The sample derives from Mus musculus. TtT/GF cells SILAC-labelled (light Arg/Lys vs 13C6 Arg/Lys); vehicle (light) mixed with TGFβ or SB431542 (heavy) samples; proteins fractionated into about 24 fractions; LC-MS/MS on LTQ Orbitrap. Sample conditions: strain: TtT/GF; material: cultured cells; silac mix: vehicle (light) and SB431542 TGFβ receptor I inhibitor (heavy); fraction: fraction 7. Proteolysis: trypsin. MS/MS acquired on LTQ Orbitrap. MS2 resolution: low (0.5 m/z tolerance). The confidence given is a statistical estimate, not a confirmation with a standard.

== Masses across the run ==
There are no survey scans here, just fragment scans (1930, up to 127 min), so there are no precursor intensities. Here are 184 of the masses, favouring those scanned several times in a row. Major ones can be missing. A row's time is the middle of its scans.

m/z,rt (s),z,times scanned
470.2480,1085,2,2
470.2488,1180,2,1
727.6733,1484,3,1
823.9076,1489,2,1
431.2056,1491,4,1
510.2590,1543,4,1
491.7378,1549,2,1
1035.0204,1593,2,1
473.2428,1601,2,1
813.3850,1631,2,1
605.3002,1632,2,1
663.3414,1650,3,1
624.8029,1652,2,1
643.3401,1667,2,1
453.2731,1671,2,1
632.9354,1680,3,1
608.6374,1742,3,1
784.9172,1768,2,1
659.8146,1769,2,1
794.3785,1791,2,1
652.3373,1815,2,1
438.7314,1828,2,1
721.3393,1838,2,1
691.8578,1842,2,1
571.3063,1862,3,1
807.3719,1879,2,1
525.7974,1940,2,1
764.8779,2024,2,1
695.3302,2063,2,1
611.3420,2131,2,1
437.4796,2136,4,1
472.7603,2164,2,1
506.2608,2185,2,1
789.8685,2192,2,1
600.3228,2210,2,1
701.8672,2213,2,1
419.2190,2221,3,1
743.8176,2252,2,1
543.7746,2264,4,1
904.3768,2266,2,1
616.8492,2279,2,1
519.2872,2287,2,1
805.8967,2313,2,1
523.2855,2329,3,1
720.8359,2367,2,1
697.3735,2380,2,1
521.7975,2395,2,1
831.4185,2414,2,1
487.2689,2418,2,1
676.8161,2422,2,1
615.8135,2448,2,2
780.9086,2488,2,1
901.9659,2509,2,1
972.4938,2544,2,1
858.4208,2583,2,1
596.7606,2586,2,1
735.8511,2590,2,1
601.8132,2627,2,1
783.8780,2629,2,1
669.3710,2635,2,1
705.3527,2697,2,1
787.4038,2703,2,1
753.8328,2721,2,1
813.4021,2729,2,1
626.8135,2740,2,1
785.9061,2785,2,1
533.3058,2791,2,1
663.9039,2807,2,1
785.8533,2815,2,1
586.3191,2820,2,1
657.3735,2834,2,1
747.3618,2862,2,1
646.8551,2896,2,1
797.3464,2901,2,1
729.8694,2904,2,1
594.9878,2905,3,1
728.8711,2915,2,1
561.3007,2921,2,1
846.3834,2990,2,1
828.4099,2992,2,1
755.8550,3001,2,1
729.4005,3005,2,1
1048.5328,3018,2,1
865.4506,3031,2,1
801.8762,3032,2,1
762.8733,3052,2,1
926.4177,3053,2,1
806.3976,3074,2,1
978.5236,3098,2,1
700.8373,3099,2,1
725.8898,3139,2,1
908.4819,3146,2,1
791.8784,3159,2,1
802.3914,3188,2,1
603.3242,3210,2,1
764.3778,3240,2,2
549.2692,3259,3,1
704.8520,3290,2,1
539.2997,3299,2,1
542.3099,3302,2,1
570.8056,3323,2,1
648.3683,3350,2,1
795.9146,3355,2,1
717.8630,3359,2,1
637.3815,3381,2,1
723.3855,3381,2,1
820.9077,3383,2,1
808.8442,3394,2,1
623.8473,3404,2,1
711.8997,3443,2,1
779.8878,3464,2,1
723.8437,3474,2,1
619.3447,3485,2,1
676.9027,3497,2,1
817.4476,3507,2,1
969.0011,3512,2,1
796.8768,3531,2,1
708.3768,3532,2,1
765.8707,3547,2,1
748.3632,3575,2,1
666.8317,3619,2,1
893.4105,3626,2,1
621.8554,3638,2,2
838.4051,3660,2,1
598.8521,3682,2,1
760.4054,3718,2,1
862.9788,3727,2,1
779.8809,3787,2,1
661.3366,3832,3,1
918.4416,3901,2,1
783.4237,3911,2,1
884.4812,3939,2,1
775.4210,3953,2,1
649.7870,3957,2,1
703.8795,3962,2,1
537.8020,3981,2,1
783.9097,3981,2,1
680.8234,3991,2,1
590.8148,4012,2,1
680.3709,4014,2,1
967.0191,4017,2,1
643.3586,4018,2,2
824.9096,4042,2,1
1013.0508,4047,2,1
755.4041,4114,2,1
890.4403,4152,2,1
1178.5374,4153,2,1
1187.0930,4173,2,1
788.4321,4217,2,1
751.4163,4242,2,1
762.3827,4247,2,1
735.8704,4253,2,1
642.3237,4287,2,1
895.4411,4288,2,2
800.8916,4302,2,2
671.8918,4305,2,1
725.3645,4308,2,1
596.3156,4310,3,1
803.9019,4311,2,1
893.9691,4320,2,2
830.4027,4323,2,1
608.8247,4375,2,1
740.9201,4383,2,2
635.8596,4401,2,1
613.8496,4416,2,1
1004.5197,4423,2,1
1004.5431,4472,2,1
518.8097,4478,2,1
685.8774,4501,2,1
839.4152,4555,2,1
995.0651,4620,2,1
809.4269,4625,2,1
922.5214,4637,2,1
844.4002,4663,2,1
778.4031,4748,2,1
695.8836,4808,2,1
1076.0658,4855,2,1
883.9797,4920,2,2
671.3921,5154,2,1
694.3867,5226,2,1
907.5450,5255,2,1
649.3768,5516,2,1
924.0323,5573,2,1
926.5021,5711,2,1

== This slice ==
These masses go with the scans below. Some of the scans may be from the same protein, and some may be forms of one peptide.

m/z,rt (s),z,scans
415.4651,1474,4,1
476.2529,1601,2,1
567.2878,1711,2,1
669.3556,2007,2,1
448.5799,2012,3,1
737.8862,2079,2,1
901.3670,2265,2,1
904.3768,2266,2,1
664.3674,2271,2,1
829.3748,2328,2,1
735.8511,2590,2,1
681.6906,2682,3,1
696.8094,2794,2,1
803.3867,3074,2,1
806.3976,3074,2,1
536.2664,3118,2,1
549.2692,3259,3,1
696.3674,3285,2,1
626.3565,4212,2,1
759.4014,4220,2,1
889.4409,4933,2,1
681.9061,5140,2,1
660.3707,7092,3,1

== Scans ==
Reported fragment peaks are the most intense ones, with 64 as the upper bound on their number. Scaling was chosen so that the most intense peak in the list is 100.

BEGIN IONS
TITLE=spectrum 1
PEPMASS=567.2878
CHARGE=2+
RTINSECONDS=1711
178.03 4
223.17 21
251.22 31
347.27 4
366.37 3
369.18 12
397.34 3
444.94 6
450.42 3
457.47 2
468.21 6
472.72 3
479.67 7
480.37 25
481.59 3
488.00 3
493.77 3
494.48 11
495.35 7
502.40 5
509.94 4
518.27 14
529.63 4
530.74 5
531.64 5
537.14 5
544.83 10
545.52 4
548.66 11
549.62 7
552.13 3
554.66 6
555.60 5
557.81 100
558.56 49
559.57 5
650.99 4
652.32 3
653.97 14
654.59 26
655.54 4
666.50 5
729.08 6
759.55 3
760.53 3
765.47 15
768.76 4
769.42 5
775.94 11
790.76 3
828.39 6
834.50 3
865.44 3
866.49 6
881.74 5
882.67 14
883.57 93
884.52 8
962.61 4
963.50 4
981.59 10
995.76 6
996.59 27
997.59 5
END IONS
Proposed peptide: HINDWVSEK[Label:13C(6)], near certain
Source protein: Serpin B8 (Serpinb8, O08800)
What each peak is:
a2	223.17
b2	251.22
b3-H2O	347.27
y3	369.18
y4-H2O	450.42
b4	480.37
parent-H2O²⁺	557.81
y5	654.59
y5 isotope	655.54
b5	666.50
b6	765.47
y6	769.42
b7-H2O	834.50
y7-H2O	865.44
y7-NH3	866.49
y7	883.57
y7 isotope	884.52
b8-H2O	963.50
b8	981.59
y8	996.59
y8 isotope	997.59

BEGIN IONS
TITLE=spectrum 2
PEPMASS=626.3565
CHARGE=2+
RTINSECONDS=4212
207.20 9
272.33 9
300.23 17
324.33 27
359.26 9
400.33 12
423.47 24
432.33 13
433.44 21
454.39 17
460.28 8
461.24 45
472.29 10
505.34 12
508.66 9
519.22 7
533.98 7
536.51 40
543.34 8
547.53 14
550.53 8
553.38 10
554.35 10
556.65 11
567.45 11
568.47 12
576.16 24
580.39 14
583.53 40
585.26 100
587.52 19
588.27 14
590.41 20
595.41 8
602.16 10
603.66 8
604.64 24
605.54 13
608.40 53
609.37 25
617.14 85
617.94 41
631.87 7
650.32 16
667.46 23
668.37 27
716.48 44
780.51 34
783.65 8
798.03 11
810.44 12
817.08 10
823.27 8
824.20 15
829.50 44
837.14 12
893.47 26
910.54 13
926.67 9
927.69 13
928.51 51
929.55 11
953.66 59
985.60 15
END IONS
Proposed peptide: GSDVIIMLVGNK[Label:13C(6)], near certain
Source protein: Ras-related protein Rab-6A (Rab6a, P35279) (or a close relative)
What each peak is:
y3	324.33
b4	359.26
y4	423.47
b5-H2O	454.39
b5	472.29
y5-NH3	519.22
y5	536.51
y10²⁺	554.35
b6-H2O	567.45
b6	585.26
parent-H2O²⁺	617.14
y6	667.46
b7	716.48
y7	780.51
b8	829.50
y8	893.47
b9-H2O	910.54
b9	928.51
b9 isotope	929.55
b10	985.60

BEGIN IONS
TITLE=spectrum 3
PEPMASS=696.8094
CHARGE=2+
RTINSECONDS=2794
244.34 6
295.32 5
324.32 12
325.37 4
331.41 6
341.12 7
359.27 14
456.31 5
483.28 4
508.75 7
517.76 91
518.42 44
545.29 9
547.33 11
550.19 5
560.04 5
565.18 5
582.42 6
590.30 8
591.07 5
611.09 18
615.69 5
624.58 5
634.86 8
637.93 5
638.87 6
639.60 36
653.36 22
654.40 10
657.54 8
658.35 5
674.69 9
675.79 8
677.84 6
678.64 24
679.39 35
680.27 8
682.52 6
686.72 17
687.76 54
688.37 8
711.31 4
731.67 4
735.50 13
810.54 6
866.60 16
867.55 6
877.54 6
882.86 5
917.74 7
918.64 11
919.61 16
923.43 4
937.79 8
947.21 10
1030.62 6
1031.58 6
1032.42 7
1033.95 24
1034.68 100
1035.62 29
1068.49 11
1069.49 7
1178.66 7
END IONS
Proposed peptide: DGWPAMC[Carbamidomethyl]IHGDK[Label:13C(6)], near certain
Source protein: Probable ATP-dependent RNA helicase DDX17 (Ddx17, Q501J6)
What each peak is:
a3	331.41
b3	359.27
b4	456.31
y9²⁺	517.76
y10²⁺	611.09
y11²⁺	639.60
parent-H2O²⁺	687.76
y6	735.50
y7	866.60
y7 isotope	867.55
y8-H2O	919.61
y8	937.79
y9	1034.68
y9 isotope	1035.62
b9	1068.49
b9 isotope	1069.49

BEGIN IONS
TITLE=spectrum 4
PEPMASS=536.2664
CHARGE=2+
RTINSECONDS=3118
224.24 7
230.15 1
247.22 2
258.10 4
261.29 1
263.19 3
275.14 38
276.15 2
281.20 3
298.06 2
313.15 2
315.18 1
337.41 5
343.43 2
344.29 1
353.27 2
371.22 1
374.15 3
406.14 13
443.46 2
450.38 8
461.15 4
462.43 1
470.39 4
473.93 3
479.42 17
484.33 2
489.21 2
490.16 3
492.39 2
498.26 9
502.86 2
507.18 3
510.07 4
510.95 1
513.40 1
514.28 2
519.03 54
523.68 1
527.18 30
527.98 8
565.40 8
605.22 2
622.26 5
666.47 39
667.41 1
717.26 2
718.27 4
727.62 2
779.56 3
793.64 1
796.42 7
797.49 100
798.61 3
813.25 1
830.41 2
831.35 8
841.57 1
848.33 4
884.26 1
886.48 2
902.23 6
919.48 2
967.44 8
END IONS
Proposed peptide: NC[Carbamidomethyl]MTDLLAK[Label:13C(6)], near certain
Source protein: Receptor expression-enhancing protein 5 (Reep5, Q60870)
What each peak is:
y2	224.24
a2	247.22
b2-NH3	258.10
b2	275.14
y3	337.41
b3	406.14
y4	450.38
y8²⁺	479.42
b4-NH3	490.16
b4	507.18
parent-H2O²⁺	527.18
y5	565.40
b5	622.26
y6	666.47
y6 isotope	667.41
b6-NH3	718.27
y7-H2O	779.56
y7	797.49
y7 isotope	798.61
b7-NH3	831.35
b7	848.33
b8	919.48

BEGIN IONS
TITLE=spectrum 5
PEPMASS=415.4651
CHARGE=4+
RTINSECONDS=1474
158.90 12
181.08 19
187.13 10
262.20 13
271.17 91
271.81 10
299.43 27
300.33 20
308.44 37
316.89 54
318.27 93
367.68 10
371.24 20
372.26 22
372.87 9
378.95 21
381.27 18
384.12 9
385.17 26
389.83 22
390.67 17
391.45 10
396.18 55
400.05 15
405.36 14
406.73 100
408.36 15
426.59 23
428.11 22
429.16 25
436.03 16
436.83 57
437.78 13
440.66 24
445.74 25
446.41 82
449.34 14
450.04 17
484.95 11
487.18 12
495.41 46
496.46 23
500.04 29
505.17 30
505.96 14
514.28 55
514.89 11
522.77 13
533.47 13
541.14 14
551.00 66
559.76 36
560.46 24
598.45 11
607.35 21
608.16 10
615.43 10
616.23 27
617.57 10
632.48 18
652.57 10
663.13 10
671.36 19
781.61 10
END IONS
Proposed peptide: R[Label:13C(6)]K[Label:13C(6)]EDEVEEWQHR[Label:13C(6)], near certain
Source protein: Ezrin (Ezr, P26040)
What each peak is:
y1	181.08
b4²⁺	271.17
y4²⁺	316.89
y2	318.27
b3-H2O	408.36
y6²⁺	445.74
y3	446.41
b7²⁺	450.04
y7²⁺	495.41
b8²⁺	514.28
y8²⁺	559.76
b9²⁺	607.35
y9²⁺	617.57
y4	632.48
b10²⁺	671.36

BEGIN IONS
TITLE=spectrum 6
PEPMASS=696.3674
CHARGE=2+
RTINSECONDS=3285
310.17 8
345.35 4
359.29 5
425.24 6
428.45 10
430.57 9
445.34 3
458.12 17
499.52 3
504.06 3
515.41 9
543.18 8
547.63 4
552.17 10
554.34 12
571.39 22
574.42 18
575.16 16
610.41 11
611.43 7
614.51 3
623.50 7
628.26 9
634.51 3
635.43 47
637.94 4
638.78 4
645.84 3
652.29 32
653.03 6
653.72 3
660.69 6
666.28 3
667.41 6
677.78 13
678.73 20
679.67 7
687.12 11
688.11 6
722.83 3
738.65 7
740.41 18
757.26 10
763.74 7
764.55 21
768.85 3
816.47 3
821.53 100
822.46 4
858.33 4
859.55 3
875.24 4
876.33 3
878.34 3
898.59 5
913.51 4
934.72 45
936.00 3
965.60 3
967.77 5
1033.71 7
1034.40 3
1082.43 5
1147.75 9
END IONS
Proposed peptide: IMNVIGEPIDER[Label:13C(6)], near certain
Source protein: ATP synthase F(1) complex catalytic subunit beta, mitochondrial (Atp5f1b, P56480)
What each peak is:
y2	310.17
b3	359.29
y3	425.24
b4	458.12
b5-NH3	554.34
b5	571.39
y10²⁺	574.42
b6-H2O	610.41
b6	628.26
y5	635.43
b7-NH3	740.41
b7	757.26
y6	764.55
y7	821.53
y7 isotope	822.46
y8	934.72
b9	967.77
y9	1033.71
y10	1147.75

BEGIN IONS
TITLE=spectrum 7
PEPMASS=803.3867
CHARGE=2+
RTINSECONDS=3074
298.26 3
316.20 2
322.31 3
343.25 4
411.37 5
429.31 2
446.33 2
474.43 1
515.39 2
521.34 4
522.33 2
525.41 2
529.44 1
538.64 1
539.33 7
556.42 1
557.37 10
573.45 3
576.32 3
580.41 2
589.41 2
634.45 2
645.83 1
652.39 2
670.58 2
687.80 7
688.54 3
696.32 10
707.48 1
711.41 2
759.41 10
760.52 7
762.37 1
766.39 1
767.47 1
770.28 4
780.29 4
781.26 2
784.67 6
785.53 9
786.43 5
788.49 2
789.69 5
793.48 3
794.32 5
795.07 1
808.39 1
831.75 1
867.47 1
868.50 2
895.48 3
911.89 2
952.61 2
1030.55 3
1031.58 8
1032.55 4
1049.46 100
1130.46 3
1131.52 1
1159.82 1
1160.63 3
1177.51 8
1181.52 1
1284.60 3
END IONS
Proposed peptide: TITLQPGSPC[Carbamidomethyl]NDFR, near certain
Source protein: Disintegrin and metalloproteinase domain-containing protein 10 (Adam10, O35598)
What each peak is:
b3-H2O	298.26
y2	322.31
b4-H2O	411.37
b5-H2O	539.33
b5	557.37
y10²⁺	589.41
y12²⁺	696.32
parent-H2O²⁺	794.32
y6	808.39
y9-H2O	1031.58
y9-H2O isotope	1032.55
y9	1049.46
y10	1177.51
b12	1284.60

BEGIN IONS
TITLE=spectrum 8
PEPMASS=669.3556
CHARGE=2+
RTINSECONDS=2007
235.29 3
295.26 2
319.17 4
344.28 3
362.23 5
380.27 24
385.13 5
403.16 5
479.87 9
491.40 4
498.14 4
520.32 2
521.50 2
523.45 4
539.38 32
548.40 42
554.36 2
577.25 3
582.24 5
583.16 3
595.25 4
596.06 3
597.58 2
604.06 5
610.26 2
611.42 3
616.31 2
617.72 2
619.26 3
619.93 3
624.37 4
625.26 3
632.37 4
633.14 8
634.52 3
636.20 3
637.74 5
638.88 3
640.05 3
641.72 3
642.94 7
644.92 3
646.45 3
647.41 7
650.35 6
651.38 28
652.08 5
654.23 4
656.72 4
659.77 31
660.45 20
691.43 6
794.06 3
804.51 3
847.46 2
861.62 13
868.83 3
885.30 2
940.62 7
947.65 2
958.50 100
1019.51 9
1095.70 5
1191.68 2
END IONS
Proposed peptide: IEHPGLSIGDTAK, near certain
Source protein: High mobility group protein B2 (Hmgb2, P30681)
What each peak is:
y3	319.17
b3-H2O	362.23
b3	380.27
y10²⁺	479.87
y5	491.40
y11-H2O²⁺	539.38
y11²⁺	548.40
b6	647.41
parent-H2O²⁺	660.45
y7	691.43
y8	804.51
b8	847.46
y9	861.62
y10-H2O	940.62
y10	958.50
b10	1019.51
y11	1095.70
b12	1191.68

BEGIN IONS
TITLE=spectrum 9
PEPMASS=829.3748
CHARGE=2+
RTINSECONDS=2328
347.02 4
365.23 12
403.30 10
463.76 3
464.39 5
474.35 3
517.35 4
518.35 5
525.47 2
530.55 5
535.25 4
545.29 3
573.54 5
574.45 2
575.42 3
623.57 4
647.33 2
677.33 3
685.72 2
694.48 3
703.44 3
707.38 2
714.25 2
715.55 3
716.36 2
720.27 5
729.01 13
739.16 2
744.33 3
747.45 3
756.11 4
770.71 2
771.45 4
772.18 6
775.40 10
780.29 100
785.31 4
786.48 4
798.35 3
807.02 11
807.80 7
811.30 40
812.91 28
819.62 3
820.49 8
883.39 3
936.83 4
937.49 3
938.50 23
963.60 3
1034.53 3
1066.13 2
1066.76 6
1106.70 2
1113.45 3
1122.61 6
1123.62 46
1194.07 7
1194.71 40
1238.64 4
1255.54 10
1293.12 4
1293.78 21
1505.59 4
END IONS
Proposed peptide: NSYVAGQYDDAASYK[Label:13C(6)], near certain
Source protein: Glucose-6-phosphate 1-dehydrogenase X (G6pdx, Q00612)
What each peak is:
b3	365.23
y3	403.30
b4	464.39
y4	474.35
b5-H2O	517.35
b5-NH3	518.35
b5	535.25
y5	545.29
b6-NH3	575.42
b7-NH3	703.44
y13²⁺	729.01
y7	775.40
parent-H2O²⁺	820.49
b8	883.39
y8	938.50
b10	1113.45
y10	1123.62
y11	1194.71
b12-NH3	1238.64
b12	1255.54
y12	1293.78
b14	1505.59

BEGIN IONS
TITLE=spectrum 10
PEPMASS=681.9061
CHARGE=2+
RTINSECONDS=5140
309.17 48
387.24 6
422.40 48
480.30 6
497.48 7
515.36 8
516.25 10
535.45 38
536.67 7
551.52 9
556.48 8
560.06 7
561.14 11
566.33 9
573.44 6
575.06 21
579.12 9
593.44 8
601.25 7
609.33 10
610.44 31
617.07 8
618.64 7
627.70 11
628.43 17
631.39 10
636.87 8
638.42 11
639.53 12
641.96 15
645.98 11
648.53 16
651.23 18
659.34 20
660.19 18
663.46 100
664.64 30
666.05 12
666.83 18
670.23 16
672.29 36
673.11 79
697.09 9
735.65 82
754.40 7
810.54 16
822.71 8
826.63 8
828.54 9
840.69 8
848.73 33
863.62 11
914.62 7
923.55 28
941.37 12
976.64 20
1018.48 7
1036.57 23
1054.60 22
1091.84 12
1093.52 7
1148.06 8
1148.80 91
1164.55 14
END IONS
Proposed peptide: TLGDQLSLLLGAR[Label:13C(6)], near certain
Source protein: C-type mannose receptor 2 (Mrc2, Q64449)
What each peak is:
y3	309.17
b4	387.24
y4	422.40
b5-H2O	497.48
b5	515.36
y5	535.45
y11²⁺	575.06
b6-H2O	610.44
b6	628.43
y12²⁺ or y6-NH3	631.39
y6	648.53
parent-H2O²⁺	673.11
y7	735.65
b8-H2O	810.54
b8	828.54
y8	848.73
b9-H2O	923.55
y9	976.64
b10-H2O	1036.57
b10	1054.60
y10	1091.84
b11-H2O	1093.52
y11	1148.80

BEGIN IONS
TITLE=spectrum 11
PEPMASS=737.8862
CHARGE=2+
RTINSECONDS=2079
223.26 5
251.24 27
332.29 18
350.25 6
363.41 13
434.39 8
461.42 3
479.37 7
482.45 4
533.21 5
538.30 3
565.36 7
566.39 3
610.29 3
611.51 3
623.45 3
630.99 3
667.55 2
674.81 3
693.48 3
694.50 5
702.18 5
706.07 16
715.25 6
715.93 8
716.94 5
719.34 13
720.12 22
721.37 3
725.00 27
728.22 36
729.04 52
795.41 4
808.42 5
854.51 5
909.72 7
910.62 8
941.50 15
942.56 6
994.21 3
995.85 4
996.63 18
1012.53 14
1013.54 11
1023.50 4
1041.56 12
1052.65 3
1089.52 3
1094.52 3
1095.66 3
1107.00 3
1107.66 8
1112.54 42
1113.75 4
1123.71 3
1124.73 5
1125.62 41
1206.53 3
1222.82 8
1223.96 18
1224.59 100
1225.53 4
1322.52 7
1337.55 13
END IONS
Proposed peptide: HLVESTNEMAPLK[Label:13C(6)], near certain
Source protein: UDP-glucose:glycoprotein glucosyltransferase 1 (Uggt1, Q6P5E4)
What each peak is:
a2	223.26
b2	251.24
b3-H2O	332.29
b3	350.25
y3	363.41
y4	434.39
b4-H2O	461.42
b4	479.37
a5	538.30
y5	565.36
b5	566.39
b6	667.55
y6	694.50
parent-H2O²⁺	729.04
y7	808.42
b8	910.62
y9	996.63
b9-H2O	1023.50
b9	1041.56
b10-H2O	1094.52
b10-NH3	1095.66
y10-H2O	1107.66
b10	1112.54
y10	1125.62
y11	1224.59
y11 isotope	1225.53

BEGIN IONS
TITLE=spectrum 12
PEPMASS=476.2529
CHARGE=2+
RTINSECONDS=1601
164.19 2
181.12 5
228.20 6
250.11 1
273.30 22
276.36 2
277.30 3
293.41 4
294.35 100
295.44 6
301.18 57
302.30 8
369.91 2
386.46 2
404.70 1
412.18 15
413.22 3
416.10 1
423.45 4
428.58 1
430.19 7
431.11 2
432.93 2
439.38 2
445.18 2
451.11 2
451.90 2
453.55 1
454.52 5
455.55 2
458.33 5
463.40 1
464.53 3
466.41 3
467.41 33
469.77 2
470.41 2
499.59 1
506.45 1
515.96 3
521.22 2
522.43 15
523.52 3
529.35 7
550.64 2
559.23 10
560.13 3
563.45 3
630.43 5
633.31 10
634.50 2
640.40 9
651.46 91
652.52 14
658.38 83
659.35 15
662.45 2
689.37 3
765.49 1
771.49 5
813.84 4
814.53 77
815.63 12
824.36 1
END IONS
Proposed peptide: HYEVEIR[Label:13C(6)], near certain
Source protein: Very-long-chain enoyl-CoA reductase (Tecr, Q9CY27)
What each peak is:
y1-NH3	164.19
y1	181.12
a2	273.30
y2-NH3	277.30
y2	294.35
b2	301.18
b3-H2O	412.18
y3	423.45
b3	430.19
b3 isotope	431.11
parent-H2O²⁺	467.41
y4	522.43
y4 isotope	523.52
b4	529.35
b5-H2O	640.40
y5	651.46
y5 isotope	652.52
b5	658.38
b5 isotope	659.35
b6	771.49
y6	814.53
y6 isotope	815.63

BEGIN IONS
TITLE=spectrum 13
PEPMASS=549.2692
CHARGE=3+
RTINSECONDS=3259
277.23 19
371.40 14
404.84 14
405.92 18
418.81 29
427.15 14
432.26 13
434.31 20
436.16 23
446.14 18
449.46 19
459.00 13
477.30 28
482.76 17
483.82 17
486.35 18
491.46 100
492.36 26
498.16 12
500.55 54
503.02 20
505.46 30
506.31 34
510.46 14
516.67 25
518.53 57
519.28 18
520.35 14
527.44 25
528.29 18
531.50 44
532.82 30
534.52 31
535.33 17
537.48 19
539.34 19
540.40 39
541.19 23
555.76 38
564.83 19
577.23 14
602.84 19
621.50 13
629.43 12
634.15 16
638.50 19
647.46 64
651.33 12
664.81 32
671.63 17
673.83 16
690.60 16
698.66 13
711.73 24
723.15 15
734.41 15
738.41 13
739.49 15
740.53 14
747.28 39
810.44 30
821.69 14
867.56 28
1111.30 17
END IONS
Proposed peptide: AHQVVEDGYEFFAK[Label:13C(6)], near certain
Source protein: Serine/threonine-protein phosphatase PP1-alpha catalytic subunit (Ppp1ca, P62137) (or a close relative)
What each peak is:
y3	371.40
y6²⁺	405.92
b8²⁺	418.81
y7²⁺	434.31
b4	436.16
b9-H2O²⁺ or y8²⁺	491.46
b9²⁺	500.55
y4	518.53
b10²⁺	564.83
y5-H2O or b11-H2O²⁺	629.43
b11²⁺	638.50
y5	647.46
b13²⁺	747.28
y6	810.44
y7	867.56

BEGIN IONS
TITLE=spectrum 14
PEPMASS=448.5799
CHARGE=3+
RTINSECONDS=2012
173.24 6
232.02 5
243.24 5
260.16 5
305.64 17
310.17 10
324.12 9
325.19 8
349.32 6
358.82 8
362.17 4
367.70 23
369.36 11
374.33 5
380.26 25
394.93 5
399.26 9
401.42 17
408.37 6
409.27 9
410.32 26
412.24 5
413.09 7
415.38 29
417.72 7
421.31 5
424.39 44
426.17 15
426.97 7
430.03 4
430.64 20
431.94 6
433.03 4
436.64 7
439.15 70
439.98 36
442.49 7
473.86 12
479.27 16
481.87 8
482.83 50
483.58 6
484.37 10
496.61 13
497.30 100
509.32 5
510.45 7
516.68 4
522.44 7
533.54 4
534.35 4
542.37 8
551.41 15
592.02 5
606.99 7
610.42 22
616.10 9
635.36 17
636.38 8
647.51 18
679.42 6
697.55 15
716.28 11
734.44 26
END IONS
Compared with scan 8, this peptide measures about 6.02 Da heavier. Recurring here: scan 8's b3 and b6. Moved by the same mass, divided by the ion's charge: scan 8's y5 to 497.30, y7 to 697.55, y10²⁺ to 482.83, y11²⁺ to 551.41.
Proposed peptide: IEHPGLSIGDTAK[Label:13C(6)], near certain
Source protein: High mobility group protein B2 (Hmgb2, P30681)
What each peak is:
b2	243.24
y6²⁺	305.64
b6²⁺	324.12
y7²⁺	349.32
b7²⁺	367.70
b3	380.26
b8-H2O²⁺	415.38
b8²⁺	424.39
y5-H2O	479.27
y10²⁺	482.83
y5	497.30
b10²⁺	510.45
b5	534.35
y11²⁺	551.41
y6	610.42
y12²⁺	616.10
b6	647.51
y7-H2O	679.42
y7	697.55
b7	734.44

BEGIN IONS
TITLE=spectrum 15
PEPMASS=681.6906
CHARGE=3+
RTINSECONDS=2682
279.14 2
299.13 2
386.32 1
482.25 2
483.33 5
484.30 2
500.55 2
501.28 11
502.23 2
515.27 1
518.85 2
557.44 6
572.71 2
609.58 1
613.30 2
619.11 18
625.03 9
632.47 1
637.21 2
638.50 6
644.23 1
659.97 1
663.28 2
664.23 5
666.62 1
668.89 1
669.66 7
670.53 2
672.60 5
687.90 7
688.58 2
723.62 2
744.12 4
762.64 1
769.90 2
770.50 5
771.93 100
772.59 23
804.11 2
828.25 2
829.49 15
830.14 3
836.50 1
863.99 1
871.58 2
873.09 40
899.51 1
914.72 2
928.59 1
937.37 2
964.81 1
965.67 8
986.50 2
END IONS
Proposed peptide: LGQSDPAPLQHQVDIYQK[Label:13C(6)], near certain
Source protein: Transketolase (Tkt, P40142)
What each peak is:
b5-H2O	483.33
b5-H2O isotope	484.30
b5	501.28
b5 isotope	502.23
y4	557.44
b12²⁺	637.21
b7	669.66
b7 isotope	670.53
y5	672.60
b14²⁺	744.12
y13²⁺ or y6	771.93
y14²⁺	829.49
y15²⁺	873.09
y17²⁺	965.67

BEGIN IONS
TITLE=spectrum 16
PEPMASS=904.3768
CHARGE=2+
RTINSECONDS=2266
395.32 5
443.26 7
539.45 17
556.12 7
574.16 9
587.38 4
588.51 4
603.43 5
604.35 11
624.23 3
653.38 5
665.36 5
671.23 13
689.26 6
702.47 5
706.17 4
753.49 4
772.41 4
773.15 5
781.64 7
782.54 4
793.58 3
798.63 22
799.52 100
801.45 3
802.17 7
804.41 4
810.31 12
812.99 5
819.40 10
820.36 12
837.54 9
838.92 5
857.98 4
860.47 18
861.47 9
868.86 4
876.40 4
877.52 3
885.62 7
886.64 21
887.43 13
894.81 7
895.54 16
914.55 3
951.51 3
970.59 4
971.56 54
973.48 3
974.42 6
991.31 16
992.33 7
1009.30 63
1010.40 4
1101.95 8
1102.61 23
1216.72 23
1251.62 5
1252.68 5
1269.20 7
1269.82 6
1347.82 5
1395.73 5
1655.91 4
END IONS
Proposed peptide: MGGGGTMNMGDPYGSGGQK[Label:13C(6)], near certain
Source protein: Splicing factor, proline- and glutamine-rich (Sfpq, Q8VIJ6)
What each peak is:
y4	395.32
b6-H2O	443.26
y6	539.45
b7-H2O	574.16
b8-NH3	689.26
y7	702.47
b8	706.17
y15²⁺	753.49
y8-H2O	781.64
y8	799.52
y17²⁺	810.31
b9-H2O	819.40
b9-NH3	820.36
b9	837.54
y18²⁺	838.92
b10-H2O	876.40
parent-H2O²⁺	895.54
y9	914.55
y10	971.56
b11-H2O	991.31
b11	1009.30
b11 isotope	1010.40
y11	1102.61
y12	1216.72
b13-H2O	1251.62
y13	1347.82
b15-H2O	1395.73
b18	1655.91

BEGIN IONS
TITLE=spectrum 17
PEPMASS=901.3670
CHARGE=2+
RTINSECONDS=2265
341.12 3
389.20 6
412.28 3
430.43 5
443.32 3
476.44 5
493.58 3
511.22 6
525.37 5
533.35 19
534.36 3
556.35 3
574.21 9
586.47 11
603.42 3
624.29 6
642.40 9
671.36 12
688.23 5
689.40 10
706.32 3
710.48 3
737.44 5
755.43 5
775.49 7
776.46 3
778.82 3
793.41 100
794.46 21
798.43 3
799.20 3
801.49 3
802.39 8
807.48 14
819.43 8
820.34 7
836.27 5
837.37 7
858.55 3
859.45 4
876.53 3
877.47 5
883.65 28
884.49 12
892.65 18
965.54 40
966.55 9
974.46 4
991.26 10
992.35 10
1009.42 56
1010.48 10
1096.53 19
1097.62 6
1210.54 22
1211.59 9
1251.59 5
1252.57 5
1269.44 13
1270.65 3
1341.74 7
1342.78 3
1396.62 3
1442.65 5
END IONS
Against scan 16, this peptide measures about 6.02 Da lighter. Shared peaks include scan 16's b8, b9 and b11. Shifted by that mass: that scan's y4 to 389.20, y6 to 533.35, y8 to 793.41, y10 to 965.54, y11 to 1096.53.
Proposed peptide: MGGGGTMNMGDPYGSGGQK, near certain
Source protein: Splicing factor, proline- and glutamine-rich (Sfpq, Q8VIJ6)
What each peak is:
y4	389.20
b6-H2O	443.32
y5	476.44
y6	533.35
y6 isotope	534.36
b7-H2O	574.21
y13²⁺	671.36
b8-H2O	688.23
b8-NH3	689.40
b8	706.32
y8-H2O	775.49
y8	793.41
y8 isotope	794.46
y17²⁺	807.48
b9-H2O	819.43
b9	837.37
b10-NH3	877.47
parent-H2O²⁺	892.65
y10	965.54
y10 isotope	966.55
b11	1009.42
b11 isotope	1010.48
y11	1096.53
y11 isotope	1097.62
y12	1210.54
y12 isotope	1211.59
b13-H2O	1251.59
b13	1269.44
y13	1341.74
y13 isotope	1342.78
b15-NH3	1396.62
y14	1442.65

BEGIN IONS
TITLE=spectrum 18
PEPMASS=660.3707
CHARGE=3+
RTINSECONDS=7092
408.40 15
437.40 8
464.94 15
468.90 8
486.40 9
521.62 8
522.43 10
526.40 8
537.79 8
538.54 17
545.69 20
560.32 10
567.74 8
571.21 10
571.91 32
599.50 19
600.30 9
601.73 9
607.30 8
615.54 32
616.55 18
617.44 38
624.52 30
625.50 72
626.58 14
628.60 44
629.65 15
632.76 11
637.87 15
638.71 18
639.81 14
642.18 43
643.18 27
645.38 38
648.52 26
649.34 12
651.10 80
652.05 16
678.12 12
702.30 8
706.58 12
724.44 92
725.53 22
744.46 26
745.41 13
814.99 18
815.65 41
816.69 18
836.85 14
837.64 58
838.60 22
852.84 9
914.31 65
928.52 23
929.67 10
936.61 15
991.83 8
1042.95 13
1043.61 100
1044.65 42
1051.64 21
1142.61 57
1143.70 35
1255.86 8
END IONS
Proposed peptide: unknown

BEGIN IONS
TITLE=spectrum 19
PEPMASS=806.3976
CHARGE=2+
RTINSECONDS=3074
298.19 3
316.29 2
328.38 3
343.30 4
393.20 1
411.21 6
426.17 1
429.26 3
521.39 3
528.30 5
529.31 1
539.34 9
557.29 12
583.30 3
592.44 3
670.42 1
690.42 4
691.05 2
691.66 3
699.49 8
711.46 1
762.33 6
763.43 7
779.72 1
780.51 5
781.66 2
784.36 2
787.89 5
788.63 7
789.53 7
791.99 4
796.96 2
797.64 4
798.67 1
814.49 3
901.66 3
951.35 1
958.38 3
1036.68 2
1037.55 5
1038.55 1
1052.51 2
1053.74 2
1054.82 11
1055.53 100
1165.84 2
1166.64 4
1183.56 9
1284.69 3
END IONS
Relative to scan 7, this peptide measures about 6.02 Da heavier. Shared peaks include scan 7's b12. Shifted by that mass, divided by the ion's charge: that scan's y2 to 328.38, y6 to 814.49, y9 to 1055.53, y10 to 1183.56, y10²⁺ to 592.44.
Proposed peptide: TITLQPGSPC[Carbamidomethyl]NDFR[Label:13C(6)], near certain
Source protein: Disintegrin and metalloproteinase domain-containing protein 10 (Adam10, O35598)
What each peak is:
b3-H2O	298.19
b3	316.29
y2	328.38
b4-H2O	411.21
b4	429.26
y9²⁺	528.30
b5-H2O	539.34
y4 or b5	557.29
y10-H2O²⁺	583.30
y10²⁺	592.44
y12-H2O²⁺	690.42
y12²⁺	699.49
b7	711.46
b8-H2O	780.51
b8-H2O isotope	781.66
parent-H2O²⁺	797.64
y6	814.49
y8	958.38
y9	1055.53
y10	1183.56
b12	1284.69

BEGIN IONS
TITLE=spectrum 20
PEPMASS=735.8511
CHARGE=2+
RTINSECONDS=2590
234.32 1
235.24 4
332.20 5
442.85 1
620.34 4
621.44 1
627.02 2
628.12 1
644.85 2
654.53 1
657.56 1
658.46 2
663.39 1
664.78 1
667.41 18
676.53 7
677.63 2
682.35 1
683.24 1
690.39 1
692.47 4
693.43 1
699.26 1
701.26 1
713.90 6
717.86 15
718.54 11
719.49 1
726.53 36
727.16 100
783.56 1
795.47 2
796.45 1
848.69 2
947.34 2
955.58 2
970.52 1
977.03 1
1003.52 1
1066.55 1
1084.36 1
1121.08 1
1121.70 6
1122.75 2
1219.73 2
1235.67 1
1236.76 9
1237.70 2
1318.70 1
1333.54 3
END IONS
Proposed peptide: HPDSSVNFAEFSK[Label:13C(6)], near certain
Source protein: High mobility group protein B2 (Hmgb2, P30681)
What each peak is:
b2	235.24
b3-H2O	332.20
y12²⁺	667.41
parent-H2O²⁺	727.16
b9	955.58
y10	1121.70
y10 isotope	1122.75
y11-NH3	1219.73
y11	1236.76
y11 isotope	1237.70
b12	1318.70

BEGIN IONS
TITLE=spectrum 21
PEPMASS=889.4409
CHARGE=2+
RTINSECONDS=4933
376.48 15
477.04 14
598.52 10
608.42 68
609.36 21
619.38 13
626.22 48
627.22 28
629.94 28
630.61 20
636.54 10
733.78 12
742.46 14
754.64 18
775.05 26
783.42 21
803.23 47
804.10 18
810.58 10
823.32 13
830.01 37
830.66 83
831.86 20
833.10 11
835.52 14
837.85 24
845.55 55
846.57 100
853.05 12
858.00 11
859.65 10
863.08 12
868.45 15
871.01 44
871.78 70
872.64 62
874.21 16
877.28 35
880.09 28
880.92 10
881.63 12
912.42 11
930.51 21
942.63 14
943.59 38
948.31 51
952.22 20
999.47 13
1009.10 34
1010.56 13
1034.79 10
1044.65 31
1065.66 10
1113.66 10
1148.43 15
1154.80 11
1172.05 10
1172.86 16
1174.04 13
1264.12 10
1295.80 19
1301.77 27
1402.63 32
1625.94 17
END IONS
Proposed peptide: DPYTEQTISLFQAMK[Label:13C(6)], near certain
Source protein: Plectin (Plec, Q9QXS1)
What each peak is:
b4	477.04
y13²⁺	783.42
y7	830.66
b7	835.52
b8-H2O	930.51
y8	943.59
b8	948.31
y9	1044.65
b10	1148.43
y10	1172.86
y10 isotope	1174.04
y11	1301.77
y12	1402.63

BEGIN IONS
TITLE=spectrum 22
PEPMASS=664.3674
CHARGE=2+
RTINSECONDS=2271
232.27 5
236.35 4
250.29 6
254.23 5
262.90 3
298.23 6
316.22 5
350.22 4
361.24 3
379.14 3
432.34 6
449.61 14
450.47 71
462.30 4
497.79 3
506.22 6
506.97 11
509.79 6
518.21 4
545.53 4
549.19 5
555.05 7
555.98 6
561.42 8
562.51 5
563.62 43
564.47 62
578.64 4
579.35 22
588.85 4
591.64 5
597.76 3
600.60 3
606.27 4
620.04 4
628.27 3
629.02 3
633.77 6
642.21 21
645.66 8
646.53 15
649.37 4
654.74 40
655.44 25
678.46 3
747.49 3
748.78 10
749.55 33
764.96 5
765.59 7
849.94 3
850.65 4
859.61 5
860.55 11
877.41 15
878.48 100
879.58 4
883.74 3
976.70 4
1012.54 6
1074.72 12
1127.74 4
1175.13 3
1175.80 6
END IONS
Proposed peptide: AEDK[Label:13C(6)]EWIPVTK[Label:13C(6)], near certain
Source protein: Small ribosomal subunit protein uS5 (Rps2, P25444)
What each peak is:
y2-H2O	236.35
y2	254.23
b3-H2O	298.23
b3	316.22
y4 or b4	450.47
y8²⁺	506.97
y5-H2O	545.53
b5-H2O	561.42
y5	563.62
y9²⁺	564.47
b5	579.35
parent-H2O²⁺	655.44
b6-H2O	747.49
y6	749.55
b6	765.59
b7-H2O or y7-H2O	860.55
y7 or b7	878.48
b9	1074.72
y9	1127.74
b10	1175.80

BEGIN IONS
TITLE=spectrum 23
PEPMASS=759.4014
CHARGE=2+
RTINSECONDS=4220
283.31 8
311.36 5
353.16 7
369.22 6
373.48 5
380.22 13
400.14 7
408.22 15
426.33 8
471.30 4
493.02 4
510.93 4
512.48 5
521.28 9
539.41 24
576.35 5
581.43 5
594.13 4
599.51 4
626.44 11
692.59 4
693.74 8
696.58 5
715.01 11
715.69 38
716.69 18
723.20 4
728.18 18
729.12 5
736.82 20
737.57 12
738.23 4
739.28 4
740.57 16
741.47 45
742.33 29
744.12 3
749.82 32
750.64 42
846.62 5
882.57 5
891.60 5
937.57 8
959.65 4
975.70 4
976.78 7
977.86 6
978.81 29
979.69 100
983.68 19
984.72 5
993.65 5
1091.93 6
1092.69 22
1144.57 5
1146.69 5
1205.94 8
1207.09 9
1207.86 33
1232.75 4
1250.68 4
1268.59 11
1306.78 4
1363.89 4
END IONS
Proposed peptide: GPGVDLPSVDLSMPK[Label:13C(6)], near certain
Source protein: AHNAK nucleoprotein (Ahnak, E9Q616)
What each peak is:
a4	283.31
b4	311.36
b5-H2O	408.22
b5	426.33
b6-H2O	521.28
b6	539.41
y5	581.43
y6	696.58
parent-H2O²⁺	750.64
y8	882.57
b10	937.57
y9	979.69
y10	1092.69
y11	1207.86
b13-H2O	1250.68
b13	1268.59
y12	1306.78
y13	1363.89

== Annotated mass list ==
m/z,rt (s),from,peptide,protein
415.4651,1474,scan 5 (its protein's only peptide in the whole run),R[Label:13C(6)]K[Label:13C(6)]EDEVEEWQHR[Label:13C(6)],Ezr (rests on one peptide)
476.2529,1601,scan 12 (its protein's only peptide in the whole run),HYEVEIR[Label:13C(6)],Tecr (rests on one peptide)
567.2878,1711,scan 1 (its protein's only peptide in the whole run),HINDWVSEK[Label:13C(6)],Serpinb8 (rests on one peptide)
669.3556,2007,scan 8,IEHPGLSIGDTAK,Hmgb2
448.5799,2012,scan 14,IEHPGLSIGDTAK[Label:13C(6)],Hmgb2
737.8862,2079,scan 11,HLVESTNEMAPLK[Label:13C(6)],Uggt1
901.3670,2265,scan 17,MGGGGTMNMGDPYGSGGQK,Sfpq
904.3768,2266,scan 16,MGGGGTMNMGDPYGSGGQK[Label:13C(6)],Sfpq
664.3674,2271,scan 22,AEDK[Label:13C(6)]EWIPVTK[Label:13C(6)],Rps2
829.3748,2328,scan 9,NSYVAGQYDDAASYK[Label:13C(6)],G6pdx
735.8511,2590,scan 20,HPDSSVNFAEFSK[Label:13C(6)],Hmgb2
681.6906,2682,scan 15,LGQSDPAPLQHQVDIYQK[Label:13C(6)],Tkt
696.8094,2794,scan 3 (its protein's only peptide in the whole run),DGWPAMC[Carbamidomethyl]IHGDK[Label:13C(6)],Ddx17 (rests on one peptide)
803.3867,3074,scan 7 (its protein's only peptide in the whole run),TITLQPGSPC[Carbamidomethyl]NDFR,Adam10 (rests on one peptide)
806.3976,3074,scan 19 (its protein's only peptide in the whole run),TITLQPGSPC[Carbamidomethyl]NDFR[Label:13C(6)],Adam10 (rests on one peptide)
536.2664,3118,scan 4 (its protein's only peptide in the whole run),NC[Carbamidomethyl]MTDLLAK[Label:13C(6)],Reep5 (rests on one peptide)
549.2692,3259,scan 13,AHQVVEDGYEFFAK[Label:13C(6)],Ppp1ca (or a close relative)
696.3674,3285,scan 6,IMNVIGEPIDER[Label:13C(6)],Atp5f1b
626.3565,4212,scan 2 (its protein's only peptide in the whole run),GSDVIIMLVGNK[Label:13C(6)],Rab6a (or a close relative) (rests on one peptide)
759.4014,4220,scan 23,GPGVDLPSVDLSMPK[Label:13C(6)],Ahnak
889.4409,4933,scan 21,DPYTEQTISLFQAMK[Label:13C(6)],Plec
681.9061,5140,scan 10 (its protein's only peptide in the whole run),TLGDQLSLLLGAR[Label:13C(6)],Mrc2 (rests on one peptide)
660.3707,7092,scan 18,not assigned,-

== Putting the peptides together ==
- Scans 8, 14 and 20: 2 peptides of High mobility group protein B2 (Hmgb2, P30681). These scans cover residues 31-43 and 115-127 of its 210 residues.